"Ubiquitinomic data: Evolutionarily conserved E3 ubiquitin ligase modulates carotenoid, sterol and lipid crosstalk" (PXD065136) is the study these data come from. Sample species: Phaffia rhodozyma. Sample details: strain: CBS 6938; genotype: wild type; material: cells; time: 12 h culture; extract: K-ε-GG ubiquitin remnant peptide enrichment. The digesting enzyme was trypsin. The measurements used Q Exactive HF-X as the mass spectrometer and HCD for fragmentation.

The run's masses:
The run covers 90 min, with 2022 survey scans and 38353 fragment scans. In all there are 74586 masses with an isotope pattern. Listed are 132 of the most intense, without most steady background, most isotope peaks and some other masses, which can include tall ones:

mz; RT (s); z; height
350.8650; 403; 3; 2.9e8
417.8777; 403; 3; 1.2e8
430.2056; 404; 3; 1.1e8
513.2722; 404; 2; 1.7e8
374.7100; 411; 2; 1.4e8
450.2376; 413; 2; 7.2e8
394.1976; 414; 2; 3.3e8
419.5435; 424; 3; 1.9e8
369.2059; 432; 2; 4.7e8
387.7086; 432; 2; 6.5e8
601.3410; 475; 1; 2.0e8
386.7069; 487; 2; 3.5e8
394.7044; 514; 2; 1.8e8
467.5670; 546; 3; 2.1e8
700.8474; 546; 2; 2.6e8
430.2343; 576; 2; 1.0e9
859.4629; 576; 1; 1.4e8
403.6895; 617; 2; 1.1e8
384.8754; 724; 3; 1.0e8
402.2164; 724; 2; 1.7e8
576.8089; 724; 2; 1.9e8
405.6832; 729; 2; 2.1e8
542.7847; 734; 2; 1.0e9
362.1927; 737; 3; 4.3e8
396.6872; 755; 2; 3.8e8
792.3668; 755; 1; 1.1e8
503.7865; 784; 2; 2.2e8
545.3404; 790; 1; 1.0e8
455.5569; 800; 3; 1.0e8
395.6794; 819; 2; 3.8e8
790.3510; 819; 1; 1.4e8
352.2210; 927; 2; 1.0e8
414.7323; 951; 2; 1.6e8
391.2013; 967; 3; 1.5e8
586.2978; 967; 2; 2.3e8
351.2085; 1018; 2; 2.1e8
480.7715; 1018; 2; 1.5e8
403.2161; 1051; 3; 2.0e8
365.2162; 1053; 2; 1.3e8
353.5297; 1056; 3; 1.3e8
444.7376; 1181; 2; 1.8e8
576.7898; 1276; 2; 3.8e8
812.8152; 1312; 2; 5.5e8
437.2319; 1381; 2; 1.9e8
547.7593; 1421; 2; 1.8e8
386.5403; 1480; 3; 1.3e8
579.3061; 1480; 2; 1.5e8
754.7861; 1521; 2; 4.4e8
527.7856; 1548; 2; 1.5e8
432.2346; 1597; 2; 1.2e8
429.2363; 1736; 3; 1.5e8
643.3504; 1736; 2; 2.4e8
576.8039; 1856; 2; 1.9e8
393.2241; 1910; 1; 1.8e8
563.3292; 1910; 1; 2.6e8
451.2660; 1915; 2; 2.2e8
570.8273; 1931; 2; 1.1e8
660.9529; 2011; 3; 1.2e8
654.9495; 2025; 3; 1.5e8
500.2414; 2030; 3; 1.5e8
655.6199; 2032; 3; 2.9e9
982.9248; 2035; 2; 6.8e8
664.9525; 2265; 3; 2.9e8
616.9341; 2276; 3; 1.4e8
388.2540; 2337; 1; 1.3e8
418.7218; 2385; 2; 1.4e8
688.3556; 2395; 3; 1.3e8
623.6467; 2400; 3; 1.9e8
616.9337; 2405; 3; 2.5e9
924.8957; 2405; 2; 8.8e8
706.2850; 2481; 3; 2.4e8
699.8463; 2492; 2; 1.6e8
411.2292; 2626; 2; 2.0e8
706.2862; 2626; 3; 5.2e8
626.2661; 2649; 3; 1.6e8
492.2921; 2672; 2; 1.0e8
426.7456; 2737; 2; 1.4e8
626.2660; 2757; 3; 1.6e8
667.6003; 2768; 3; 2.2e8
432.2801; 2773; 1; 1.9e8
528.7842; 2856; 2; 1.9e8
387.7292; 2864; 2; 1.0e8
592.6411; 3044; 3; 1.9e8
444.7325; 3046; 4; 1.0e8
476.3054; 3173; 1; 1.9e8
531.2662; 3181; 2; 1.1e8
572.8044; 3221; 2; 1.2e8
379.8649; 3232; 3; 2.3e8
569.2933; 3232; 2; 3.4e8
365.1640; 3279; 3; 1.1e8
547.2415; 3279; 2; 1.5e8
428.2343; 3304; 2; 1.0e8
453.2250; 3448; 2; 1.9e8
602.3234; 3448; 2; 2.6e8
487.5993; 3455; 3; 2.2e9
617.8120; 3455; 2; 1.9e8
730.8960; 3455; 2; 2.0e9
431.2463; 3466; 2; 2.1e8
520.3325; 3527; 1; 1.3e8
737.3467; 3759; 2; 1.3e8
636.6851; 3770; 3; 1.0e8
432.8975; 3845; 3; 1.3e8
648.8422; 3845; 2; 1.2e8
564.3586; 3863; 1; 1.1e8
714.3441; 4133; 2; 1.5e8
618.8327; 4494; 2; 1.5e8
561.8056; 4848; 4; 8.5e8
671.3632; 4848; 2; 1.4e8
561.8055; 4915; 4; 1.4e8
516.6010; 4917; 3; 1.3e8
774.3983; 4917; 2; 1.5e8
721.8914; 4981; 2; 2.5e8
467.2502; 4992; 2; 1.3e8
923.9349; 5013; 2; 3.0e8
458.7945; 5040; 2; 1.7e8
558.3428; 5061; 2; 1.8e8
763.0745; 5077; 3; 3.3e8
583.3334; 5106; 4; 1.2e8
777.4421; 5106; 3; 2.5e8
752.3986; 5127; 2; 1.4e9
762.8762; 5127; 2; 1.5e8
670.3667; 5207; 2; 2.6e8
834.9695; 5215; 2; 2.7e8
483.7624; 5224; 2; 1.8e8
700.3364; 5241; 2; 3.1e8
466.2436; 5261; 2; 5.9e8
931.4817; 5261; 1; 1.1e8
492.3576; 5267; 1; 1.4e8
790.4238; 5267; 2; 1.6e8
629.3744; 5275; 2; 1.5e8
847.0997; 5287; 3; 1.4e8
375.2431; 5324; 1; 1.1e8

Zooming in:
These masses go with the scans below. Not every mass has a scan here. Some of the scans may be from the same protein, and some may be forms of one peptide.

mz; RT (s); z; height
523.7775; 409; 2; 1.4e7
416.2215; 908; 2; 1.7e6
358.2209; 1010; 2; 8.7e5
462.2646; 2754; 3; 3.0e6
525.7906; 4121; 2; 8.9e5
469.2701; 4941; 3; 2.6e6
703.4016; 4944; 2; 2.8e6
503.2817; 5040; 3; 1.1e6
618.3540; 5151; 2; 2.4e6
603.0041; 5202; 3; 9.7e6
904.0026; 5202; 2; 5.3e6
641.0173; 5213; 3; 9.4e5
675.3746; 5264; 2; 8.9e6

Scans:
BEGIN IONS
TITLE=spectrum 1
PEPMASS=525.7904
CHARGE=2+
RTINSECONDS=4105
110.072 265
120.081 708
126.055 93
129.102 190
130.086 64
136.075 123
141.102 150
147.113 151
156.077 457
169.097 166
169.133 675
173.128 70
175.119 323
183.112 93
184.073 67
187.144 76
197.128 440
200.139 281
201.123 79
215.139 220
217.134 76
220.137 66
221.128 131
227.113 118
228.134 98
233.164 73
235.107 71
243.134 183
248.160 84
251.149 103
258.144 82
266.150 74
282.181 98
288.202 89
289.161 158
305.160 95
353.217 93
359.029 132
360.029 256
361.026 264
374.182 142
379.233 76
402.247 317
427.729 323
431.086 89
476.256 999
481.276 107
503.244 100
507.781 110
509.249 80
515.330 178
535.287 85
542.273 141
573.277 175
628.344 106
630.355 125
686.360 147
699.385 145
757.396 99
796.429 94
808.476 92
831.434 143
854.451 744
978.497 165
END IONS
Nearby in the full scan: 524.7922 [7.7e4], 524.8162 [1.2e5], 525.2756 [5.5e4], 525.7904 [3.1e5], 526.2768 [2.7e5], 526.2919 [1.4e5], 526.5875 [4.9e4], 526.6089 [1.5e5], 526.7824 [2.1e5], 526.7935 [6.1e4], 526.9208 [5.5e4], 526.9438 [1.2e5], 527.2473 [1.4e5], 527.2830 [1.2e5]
Top candidate: VPPAIAQFAH, 0.99
Protein: 60S ribosomal protein L8 (A0A0F7SPL4, Phaffia rhodozyma)
Assigned peaks: 110.07 is imm. H; 120.08 is imm. F; 141.10 is int(PA-CO); 156.08 is y1; 169.10 is int(PA); 169.13 is a2; 197.13 is b2; 227.11 is y2; 266.15 is int(PPA); 282.18 is int(PAI); 353.22 is int(PAIA); 374.18 is y3; 379.23 is int(PPAI); 427.73 is y8²⁺; 476.26 is y9²⁺; 481.28 is int(PAIAQ); 573.28 is y5; 628.34 is int(PAIAQF); 686.36 is y6; 757.40 is y7; 854.45 is y8

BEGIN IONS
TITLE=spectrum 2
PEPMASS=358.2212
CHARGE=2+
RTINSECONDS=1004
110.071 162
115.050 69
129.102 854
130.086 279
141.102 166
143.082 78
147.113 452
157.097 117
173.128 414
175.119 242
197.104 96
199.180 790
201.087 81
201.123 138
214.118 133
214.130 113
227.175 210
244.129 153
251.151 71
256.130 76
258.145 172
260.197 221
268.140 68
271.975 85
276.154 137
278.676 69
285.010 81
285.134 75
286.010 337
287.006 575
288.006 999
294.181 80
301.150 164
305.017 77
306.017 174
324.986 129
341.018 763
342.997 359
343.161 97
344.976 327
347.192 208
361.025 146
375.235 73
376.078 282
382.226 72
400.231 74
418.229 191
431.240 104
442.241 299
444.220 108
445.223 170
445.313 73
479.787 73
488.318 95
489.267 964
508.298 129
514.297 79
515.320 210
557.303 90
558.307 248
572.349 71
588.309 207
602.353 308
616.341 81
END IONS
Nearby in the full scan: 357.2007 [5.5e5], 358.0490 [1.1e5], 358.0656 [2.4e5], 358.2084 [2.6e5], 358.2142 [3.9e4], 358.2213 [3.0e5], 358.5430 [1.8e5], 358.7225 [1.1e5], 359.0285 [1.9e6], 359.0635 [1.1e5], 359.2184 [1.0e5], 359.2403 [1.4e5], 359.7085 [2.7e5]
Top candidate: LLAAAEK, 0.99
Protein: 60S ribosomal protein L8 (A0A0F7SPL4, Phaffia rhodozyma)
Assigned peaks: 129.10 is y1-H2O; 130.09 is y1-NH3; 147.11 is y1; 199.18 is a2; 214.12 is int(AAA); 227.18 is b2; 258.15 is y2-H2O; 276.15 is y2; 343.16 is int(AAAE); 347.19 is y3; 418.23 is y4; 489.27 is y5; 602.35 is y6

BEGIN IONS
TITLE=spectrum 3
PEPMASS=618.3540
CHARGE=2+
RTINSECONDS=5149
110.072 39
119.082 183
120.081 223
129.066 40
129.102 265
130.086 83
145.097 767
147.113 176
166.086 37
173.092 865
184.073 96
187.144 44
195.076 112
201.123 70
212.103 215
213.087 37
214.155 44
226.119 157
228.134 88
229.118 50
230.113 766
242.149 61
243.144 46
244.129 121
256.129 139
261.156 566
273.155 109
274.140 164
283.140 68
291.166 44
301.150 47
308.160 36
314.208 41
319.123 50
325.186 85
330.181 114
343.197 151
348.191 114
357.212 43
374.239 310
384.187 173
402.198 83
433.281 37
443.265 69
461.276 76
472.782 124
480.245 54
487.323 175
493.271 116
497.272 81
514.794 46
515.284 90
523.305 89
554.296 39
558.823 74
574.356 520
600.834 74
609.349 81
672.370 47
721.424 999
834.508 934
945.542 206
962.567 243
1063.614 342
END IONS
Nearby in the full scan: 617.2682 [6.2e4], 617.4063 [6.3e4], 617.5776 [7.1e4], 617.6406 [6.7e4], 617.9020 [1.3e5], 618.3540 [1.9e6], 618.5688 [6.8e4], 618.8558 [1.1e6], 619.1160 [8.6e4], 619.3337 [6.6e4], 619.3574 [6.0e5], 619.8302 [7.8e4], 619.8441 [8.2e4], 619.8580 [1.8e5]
Top candidate: TATQLFSLLNK, 0.99
Protein: 60S ribosomal protein L8 (A0A0F7SPL4, Phaffia rhodozyma)
Assigned peaks: 120.08 is imm. F; 129.10 is y1-H2O; 130.09 is y1-NH3; 145.10 is a2; 147.11 is y1; 173.09 is b2; 201.12 is int(SL); 212.10 is int(TQ-H2O); 214.16 is int(QL-CO); 228.13 is int(LN); 230.11 is int(TQ); 242.15 is int(QL); 243.14 is y2-H2O; 244.13 is y2-NH3; 256.13 is b3-H2O; 261.16 is y2; 274.14 is b3; 283.14 is int(ATQ-H2O); 301.15 is int(ATQ); 314.21 is int(SLL); 325.19 is int(TQL-H2O); 330.18 is int(LFS-H2O); 343.20 is int(TQL); 348.19 is int(LFS); 357.21 is y3-NH3; 374.24 is y3; 384.19 is b4-H2O; 402.20 is b4; 461.28 is int(LFSL); 472.78 is y8-H2O²⁺; 487.32 is y4; 497.27 is b5-H2O; 515.28 is b5; 523.31 is y9-H2O²⁺; 558.82 is y10-H2O²⁺; 574.36 is y5; 609.35 is p-H2O²⁺; 721.42 is y6; 834.51 is y7; 945.54 is y8-NH3; 962.57 is y8; 1063.61 is y9

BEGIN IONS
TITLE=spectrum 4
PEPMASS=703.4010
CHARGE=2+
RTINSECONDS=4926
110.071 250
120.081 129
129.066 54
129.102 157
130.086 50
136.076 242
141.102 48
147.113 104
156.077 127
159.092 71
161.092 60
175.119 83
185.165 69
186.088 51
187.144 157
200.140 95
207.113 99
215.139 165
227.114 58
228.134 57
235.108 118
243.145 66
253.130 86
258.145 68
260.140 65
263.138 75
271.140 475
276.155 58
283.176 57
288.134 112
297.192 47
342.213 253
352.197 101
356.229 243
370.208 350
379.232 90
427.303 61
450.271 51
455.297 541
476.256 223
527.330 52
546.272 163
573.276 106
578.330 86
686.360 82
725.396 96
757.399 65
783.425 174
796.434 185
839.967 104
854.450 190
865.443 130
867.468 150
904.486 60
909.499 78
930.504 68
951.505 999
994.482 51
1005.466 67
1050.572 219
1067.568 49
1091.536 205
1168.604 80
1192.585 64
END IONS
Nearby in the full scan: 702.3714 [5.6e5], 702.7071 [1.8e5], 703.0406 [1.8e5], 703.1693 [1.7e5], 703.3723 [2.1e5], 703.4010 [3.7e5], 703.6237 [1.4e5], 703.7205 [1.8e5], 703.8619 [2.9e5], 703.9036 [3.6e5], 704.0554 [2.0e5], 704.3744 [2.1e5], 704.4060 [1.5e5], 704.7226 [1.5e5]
Relative to scan 1, the neutral mass is about 355.22 Da heavier. Recurring here: scan 1's y1, y2, y5, y6, y7, y8 and y9²⁺.
Top candidate: LK[+114.0429]VPPAIAQFAH, 0.99
Protein: 60S ribosomal protein L8 (A0A0F7SPL4, Phaffia rhodozyma)
Assigned peaks: 110.07 is imm. H; 120.08 is imm. F; 156.08 is y1; 227.11 is y2; 356.23 is b2; 379.23 is int(PPAI); 427.30 is a3; 450.27 is int(PPAIA); 455.30 is b3; 476.26 is y9²⁺; 573.28 is y5; 578.33 is int(PPAIAQ); 686.36 is y6; 757.40 is y7; 854.45 is y8; 951.51 is y9; 1050.57 is y10

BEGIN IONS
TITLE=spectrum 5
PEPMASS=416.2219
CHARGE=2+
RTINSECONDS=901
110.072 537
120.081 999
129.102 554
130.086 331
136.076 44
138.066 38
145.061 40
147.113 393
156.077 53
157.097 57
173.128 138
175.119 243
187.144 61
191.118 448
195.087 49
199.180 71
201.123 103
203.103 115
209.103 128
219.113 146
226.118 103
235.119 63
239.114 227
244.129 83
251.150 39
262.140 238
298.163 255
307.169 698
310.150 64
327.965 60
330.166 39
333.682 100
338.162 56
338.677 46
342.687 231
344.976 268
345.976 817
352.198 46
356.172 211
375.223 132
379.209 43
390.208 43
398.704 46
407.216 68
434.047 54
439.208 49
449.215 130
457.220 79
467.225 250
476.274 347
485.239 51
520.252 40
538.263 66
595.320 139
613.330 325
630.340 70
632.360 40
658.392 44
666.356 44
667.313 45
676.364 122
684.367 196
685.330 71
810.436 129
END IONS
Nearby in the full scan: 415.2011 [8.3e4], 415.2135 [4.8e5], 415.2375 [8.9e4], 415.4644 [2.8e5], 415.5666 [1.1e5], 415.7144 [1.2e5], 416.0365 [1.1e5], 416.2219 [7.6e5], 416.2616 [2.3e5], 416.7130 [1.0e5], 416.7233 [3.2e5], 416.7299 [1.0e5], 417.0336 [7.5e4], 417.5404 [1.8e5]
Top candidate: FAHTLDK, 0.99
Protein: 60S ribosomal protein L8 (A0A0F7SPL4, Phaffia rhodozyma)
Assigned peaks: 110.07 is imm. H; 120.08 is imm. F; 129.10 is y1-H2O; 130.09 is y1-NH3; 147.11 is y1; 191.12 is a2; 209.10 is int(AH); 219.11 is b2; 239.11 is int(HT); 244.13 is y2-H2O; 262.14 is y2; 298.16 is y5-H2O²⁺; 307.17 is y5²⁺; 310.15 is int(AHT); 330.17 is int(TLD); 333.68 is y6-H2O²⁺; 338.16 is b3-H2O; 342.69 is y6²⁺; 352.20 is int(HTL); 356.17 is b3; 375.22 is y3; 407.22 is p-H2O²⁺; 439.21 is b4-H2O; 457.22 is b4; 467.23 is int(HTLD); 476.27 is y4; 595.32 is y5-H2O; 613.33 is y5; 666.36 is y6-H2O; 667.31 is b6-H2O; 684.37 is y6; 685.33 is b6

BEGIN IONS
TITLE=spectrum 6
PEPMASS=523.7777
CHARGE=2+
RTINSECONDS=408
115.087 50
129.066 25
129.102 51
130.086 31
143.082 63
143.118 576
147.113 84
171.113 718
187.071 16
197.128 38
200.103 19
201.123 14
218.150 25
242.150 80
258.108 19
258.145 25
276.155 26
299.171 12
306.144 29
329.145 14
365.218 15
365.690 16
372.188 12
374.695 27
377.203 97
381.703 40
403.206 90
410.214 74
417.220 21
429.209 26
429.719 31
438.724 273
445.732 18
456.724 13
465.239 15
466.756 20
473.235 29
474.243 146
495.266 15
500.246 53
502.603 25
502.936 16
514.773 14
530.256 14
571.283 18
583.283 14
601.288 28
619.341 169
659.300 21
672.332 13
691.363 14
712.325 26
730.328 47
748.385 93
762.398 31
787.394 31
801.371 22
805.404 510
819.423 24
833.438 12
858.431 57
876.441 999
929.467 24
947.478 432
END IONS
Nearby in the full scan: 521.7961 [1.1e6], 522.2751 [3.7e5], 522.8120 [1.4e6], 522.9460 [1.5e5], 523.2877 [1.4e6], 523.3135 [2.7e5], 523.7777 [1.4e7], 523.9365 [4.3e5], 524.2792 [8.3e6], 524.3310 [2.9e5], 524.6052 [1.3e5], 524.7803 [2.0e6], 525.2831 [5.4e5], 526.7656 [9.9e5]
Top candidate: VAAGEK[+114.0429]TEK, 0.99
Protein: 60S ribosomal protein L8 (A0A0F7SPL4, Phaffia rhodozyma)
Assigned peaks: 115.09 is int(AA-CO); 129.07 is int(AG); 129.10 is y1-H2O; 130.09 is y1-NH3; 143.08 is int(AA); 143.12 is a2; 147.11 is y1; 171.11 is b2; 187.07 is int(GE); 200.10 is int(AAG); 242.15 is b3; 258.11 is int(AGE); 258.15 is y2-H2O; 276.16 is y2; 299.17 is b4; 329.15 is int(AAGE); 365.69 is y5-H2O²⁺; 372.19 is int(EK[+114.0429]); 374.70 is y5²⁺; 377.20 is y3; 403.21 is y6²⁺; 429.21 is int(GEK[+114.0429]); 429.72 is y7-H2O²⁺; 438.72 is y7²⁺; 465.24 is y8-H2O²⁺; 473.24 is int(EK[+114.0429]T); 474.24 is y8²⁺; 500.25 is int(AGEK[+114.0429]); 514.77 is p-H2O²⁺; 530.26 is int(GEK[+114.0429]T); 619.34 is y4; 748.39 is y5; 787.39 is y6-H2O; 805.40 is y6; 858.43 is y7-H2O; 876.44 is y7; 929.47 is y8-H2O; 947.48 is y8

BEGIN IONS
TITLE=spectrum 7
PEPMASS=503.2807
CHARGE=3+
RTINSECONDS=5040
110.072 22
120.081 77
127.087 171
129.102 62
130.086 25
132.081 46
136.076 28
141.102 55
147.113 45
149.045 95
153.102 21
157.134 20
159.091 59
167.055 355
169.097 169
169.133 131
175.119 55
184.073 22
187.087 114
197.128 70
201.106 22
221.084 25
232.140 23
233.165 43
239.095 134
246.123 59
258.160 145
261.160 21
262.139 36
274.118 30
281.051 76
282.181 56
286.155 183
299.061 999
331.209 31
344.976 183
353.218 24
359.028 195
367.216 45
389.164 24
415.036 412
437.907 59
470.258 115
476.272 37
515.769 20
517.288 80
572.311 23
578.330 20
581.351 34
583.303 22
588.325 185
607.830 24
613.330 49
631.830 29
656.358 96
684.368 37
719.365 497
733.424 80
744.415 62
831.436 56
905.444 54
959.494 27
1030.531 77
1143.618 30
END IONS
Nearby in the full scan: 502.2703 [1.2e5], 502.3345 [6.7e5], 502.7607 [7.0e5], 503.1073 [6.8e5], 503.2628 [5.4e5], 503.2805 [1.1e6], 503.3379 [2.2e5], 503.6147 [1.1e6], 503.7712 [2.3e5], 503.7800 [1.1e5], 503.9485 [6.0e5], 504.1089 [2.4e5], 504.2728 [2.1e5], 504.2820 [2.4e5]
Against scan 1, the neutral mass is about 457.25 Da heavier. Recurring here: that scan's b2. Moved by the same mass: scan 1's y1 to 613.33 (y5 here), y2 to 684.37 (y6 here), y3 to 831.44 (y7 here), y5 to 1030.53 (y9 here), y6 to 1143.62 (y10 here).
Top candidate: VPPAIAQFAHTLDK, 0.90
Protein: 60S ribosomal protein L8 (A0A0F7SPL4, Phaffia rhodozyma)
Assigned peaks: 110.07 is imm. H; 120.08 is imm. F; 129.10 is y1-H2O; 130.09 is y1-NH3; 147.11 is y1; 169.13 is a2; 197.13 is b2; 262.14 is y2; 437.91 is y12³⁺; 470.26 is y13³⁺; 476.27 is y4; 515.77 is y9²⁺; 572.31 is y10²⁺; 607.83 is y11²⁺; 613.33 is y5; 656.36 is y12²⁺; 684.37 is y6; 831.44 is y7; 959.49 is y8; 1030.53 is y9; 1143.62 is y10

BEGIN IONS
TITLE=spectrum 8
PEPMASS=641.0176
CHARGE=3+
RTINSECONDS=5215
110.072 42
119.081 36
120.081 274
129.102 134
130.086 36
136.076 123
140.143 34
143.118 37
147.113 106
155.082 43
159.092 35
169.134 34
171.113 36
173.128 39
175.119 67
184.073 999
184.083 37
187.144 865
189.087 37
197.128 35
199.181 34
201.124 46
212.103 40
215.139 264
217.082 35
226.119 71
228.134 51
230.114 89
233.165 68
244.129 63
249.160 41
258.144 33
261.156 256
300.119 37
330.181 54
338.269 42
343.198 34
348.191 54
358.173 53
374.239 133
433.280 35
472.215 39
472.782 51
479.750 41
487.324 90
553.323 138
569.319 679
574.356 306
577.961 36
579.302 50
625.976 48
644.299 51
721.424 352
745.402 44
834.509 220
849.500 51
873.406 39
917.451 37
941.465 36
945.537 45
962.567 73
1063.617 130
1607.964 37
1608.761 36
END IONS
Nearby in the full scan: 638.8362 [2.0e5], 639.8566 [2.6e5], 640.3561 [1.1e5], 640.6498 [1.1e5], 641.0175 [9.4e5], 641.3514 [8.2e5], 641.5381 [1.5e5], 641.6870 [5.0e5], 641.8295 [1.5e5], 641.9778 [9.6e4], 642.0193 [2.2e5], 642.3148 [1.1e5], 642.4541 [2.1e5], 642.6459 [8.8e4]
Relative to scan 3, the neutral mass is about 685.34 Da heavier. The peaks in common include that scan's y2, y3, y4, y5, y6, y7, y8 and y9.
Top candidate: TLDK[+114.0429]NTATQLFSLLNK, 0.99
Protein: 60S ribosomal protein L8 (A0A0F7SPL4, Phaffia rhodozyma)
Assigned peaks: 120.08 is imm. F; 129.10 is y1-H2O; 130.09 is y1-NH3; 147.11 is y1; 173.13 is int(SL-CO); 187.14 is a2; 197.13 is b2-H2O; 201.12 is int(SL); 212.10 is int(TQ-H2O); 215.14 is b2; 228.13 is int(LN); 230.11 is int(TQ); 244.13 is y2-NH3; 261.16 is y2; 330.18 is int(LFS-H2O); 343.20 is int(TQL); 348.19 is int(LFS); 358.17 is int(DK[+114.0429]); 374.24 is y3; 472.22 is int(DK[+114.0429]N); 472.78 is y8-H2O²⁺; 487.32 is y4; 574.36 is y5; 721.42 is y6; 834.51 is y7; 941.47 is b8-H2O; 945.54 is y8-NH3; 962.57 is y8; 1063.62 is y9

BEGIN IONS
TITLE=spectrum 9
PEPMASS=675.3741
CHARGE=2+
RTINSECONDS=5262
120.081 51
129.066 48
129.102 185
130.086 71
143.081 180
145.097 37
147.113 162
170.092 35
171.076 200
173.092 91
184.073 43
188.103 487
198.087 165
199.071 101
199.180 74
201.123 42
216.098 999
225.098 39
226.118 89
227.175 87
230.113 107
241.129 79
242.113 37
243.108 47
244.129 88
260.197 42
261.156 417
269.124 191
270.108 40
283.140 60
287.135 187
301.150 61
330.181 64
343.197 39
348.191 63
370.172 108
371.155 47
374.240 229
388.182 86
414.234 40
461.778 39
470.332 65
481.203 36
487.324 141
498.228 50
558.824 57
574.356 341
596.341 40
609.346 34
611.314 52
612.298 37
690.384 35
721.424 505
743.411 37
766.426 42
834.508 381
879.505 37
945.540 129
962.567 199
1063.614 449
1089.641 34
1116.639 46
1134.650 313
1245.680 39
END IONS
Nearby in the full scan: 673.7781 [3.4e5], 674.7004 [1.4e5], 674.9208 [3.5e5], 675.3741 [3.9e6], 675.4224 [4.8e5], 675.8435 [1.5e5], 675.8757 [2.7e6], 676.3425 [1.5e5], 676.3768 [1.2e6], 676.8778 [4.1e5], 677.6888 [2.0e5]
Compared with scan 3, the neutral mass is about 114.04 Da heavier. Shared peaks include that scan's y2, y3, y4, y5, y6, y7, y8 and y9. Moved by the same mass: that scan's b2 to 287.14 (b3 here), b3 to 388.18 (b4 here).
Top candidate: NTATQLFSLLNK, 0.99
Protein: 60S ribosomal protein L8 (A0A0F7SPL4, Phaffia rhodozyma)
Assigned peaks: 120.08 is imm. F; 129.10 is y1-H2O; 130.09 is y1-NH3; 145.10 is int(TA-CO); 147.11 is y1; 173.09 is int(TA); 188.10 is a2; 198.09 is b2-H2O; 199.07 is b2-NH3; 199.18 is int(LL-CO); 201.12 is int(SL); 216.10 is b2; 227.18 is int(LL); 230.11 is int(TQ); 244.13 is y2-NH3; 261.16 is y2; 269.12 is b3-H2O; 270.11 is b3-NH3; 283.14 is int(ATQ-H2O); 287.14 is b3; 301.15 is int(ATQ); 330.18 is int(LFS-H2O); 343.20 is int(TQL); 348.19 is int(LFS); 370.17 is b4-H2O; 371.16 is b4-NH3; 374.24 is y3; 388.18 is b4; 414.23 is int(ATQL); 487.32 is y4; 498.23 is b5-H2O; 558.82 is y10-H2O²⁺; 574.36 is y5; 609.35 is y11-H2O²⁺; 611.31 is b6-H2O; 612.30 is b6-NH3; 721.42 is y6; 834.51 is y7; 945.54 is y8-NH3; 962.57 is y8; 1063.61 is y9; 1116.64 is y10-H2O; 1134.65 is y10

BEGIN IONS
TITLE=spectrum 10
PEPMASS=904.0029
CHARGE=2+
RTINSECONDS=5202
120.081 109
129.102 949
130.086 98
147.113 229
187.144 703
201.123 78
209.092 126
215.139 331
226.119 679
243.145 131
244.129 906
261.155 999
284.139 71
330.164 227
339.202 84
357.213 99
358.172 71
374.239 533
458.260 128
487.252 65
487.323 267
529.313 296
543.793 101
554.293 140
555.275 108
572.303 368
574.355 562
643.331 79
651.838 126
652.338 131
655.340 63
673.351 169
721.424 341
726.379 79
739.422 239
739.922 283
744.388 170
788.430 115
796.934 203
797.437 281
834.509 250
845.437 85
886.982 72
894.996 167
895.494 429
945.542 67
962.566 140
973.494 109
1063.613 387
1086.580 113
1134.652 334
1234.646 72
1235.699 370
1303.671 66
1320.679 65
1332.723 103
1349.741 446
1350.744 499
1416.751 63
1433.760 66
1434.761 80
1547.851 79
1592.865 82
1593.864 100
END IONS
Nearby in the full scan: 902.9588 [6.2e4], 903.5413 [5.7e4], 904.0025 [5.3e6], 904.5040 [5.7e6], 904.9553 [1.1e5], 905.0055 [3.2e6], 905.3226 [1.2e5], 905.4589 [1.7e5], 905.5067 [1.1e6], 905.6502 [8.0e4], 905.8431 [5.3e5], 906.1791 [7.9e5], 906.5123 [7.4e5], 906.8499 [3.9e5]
Against scan 8, this peptide measures about 114.04 Da lighter. The peaks in common include scan 8's y2, y3, y4, y5, y6, y7, y8 and y9.
Top candidate: TLDKNTATQLFSLLNK, 0.99
Protein: 60S ribosomal protein L8 (A0A0F7SPL4, Phaffia rhodozyma)
Assigned peaks: 120.08 is imm. F; 129.10 is y1-H2O; 130.09 is y1-NH3; 147.11 is y1; 187.14 is a2; 201.12 is int(SL); 215.14 is b2; 243.15 is y2-H2O; 244.13 is y2-NH3; 261.16 is y2; 330.16 is b3; 357.21 is y3-NH3; 358.17 is int(DKN); 374.24 is y3; 458.26 is b4; 487.25 is b9²⁺; 487.32 is y4; 543.79 is b10²⁺; 554.29 is b5-H2O; 555.28 is b5-NH3; 572.30 is b5; 574.36 is y5; 651.84 is b12-H2O²⁺; 652.34 is b12-H2O²⁺ 13C; 655.34 is b6-H2O; 673.35 is b6; 721.42 is y6; 726.38 is b7-H2O; 739.42 is y13²⁺; 739.92 is y13²⁺ 13C; 744.39 is b7; 796.93 is y14²⁺; 797.44 is y14²⁺ 13C; 834.51 is y7; 845.44 is b8; 895.00 is p-H2O²⁺; 895.49 is p-NH3²⁺; 945.54 is y8-NH3; 962.57 is y8; 973.49 is b9; 1063.61 is y9; 1086.58 is b10; 1134.65 is y10; 1235.70 is y11; 1320.68 is b12; 1332.72 is y12-NH3; 1349.74 is y12; 1350.74 is y12 13C; 1433.76 is b13; 1434.76 is b13 13C; 1592.87 is y14; 1593.86 is y14 13C

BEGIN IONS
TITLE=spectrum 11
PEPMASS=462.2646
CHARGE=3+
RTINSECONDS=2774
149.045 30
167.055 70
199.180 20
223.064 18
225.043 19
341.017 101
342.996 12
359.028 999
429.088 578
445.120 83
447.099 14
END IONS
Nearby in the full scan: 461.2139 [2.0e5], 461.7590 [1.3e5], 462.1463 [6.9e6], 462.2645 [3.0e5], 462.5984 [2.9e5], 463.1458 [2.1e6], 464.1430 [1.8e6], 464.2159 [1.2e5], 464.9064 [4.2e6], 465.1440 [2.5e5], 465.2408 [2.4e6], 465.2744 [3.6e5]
Top candidate: LLAAAEKVAAGEK[+114.0429], 0.50; else LLAAAEK[+114.0429]VAAGEK, 0.10
Protein: 60S ribosomal protein L8 (A0A0F7SPL4, Phaffia rhodozyma), if the peptide is right
Assigned peaks (best match): 199.18 is a2

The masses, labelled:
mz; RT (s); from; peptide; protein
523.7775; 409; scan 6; VAAGEK[+114.0429]TEK; 60S ribosomal protein L8 (A0A0F7SPL4)
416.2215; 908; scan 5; FAHTLDK; 60S ribosomal protein L8 (A0A0F7SPL4)
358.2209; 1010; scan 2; LLAAAEK; 60S ribosomal protein L8 (A0A0F7SPL4)
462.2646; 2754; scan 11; LLAAAEKVAAGEK[+114.0429] (only a guess); 60S ribosomal protein L8 (A0A0F7SPL4), if the peptide is right
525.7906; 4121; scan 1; VPPAIAQFAH; 60S ribosomal protein L8 (A0A0F7SPL4)
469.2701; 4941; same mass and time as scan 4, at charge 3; LK[+114.0429]VPPAIAQFAH; 60S ribosomal protein L8 (A0A0F7SPL4)
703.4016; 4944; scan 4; LK[+114.0429]VPPAIAQFAH; 60S ribosomal protein L8 (A0A0F7SPL4)
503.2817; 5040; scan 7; VPPAIAQFAHTLDK; 60S ribosomal protein L8 (A0A0F7SPL4)
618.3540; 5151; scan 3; TATQLFSLLNK; 60S ribosomal protein L8 (A0A0F7SPL4)
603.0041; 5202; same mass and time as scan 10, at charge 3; TLDKNTATQLFSLLNK; 60S ribosomal protein L8 (A0A0F7SPL4)
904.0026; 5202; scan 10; TLDKNTATQLFSLLNK; 60S ribosomal protein L8 (A0A0F7SPL4)
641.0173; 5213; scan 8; TLDK[+114.0429]NTATQLFSLLNK; 60S ribosomal protein L8 (A0A0F7SPL4)
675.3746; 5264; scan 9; NTATQLFSLLNK; 60S ribosomal protein L8 (A0A0F7SPL4)

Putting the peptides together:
- Scans 1, 2, 3, 4, 5, 6, 7, 8, 9 and 10: 9 peptides of 60S ribosomal protein L8 (A0A0F7SPL4, Phaffia rhodozyma). These scans cover residues 71-98 and 111-126 of its 267 residues. Scan 11 may belong here too.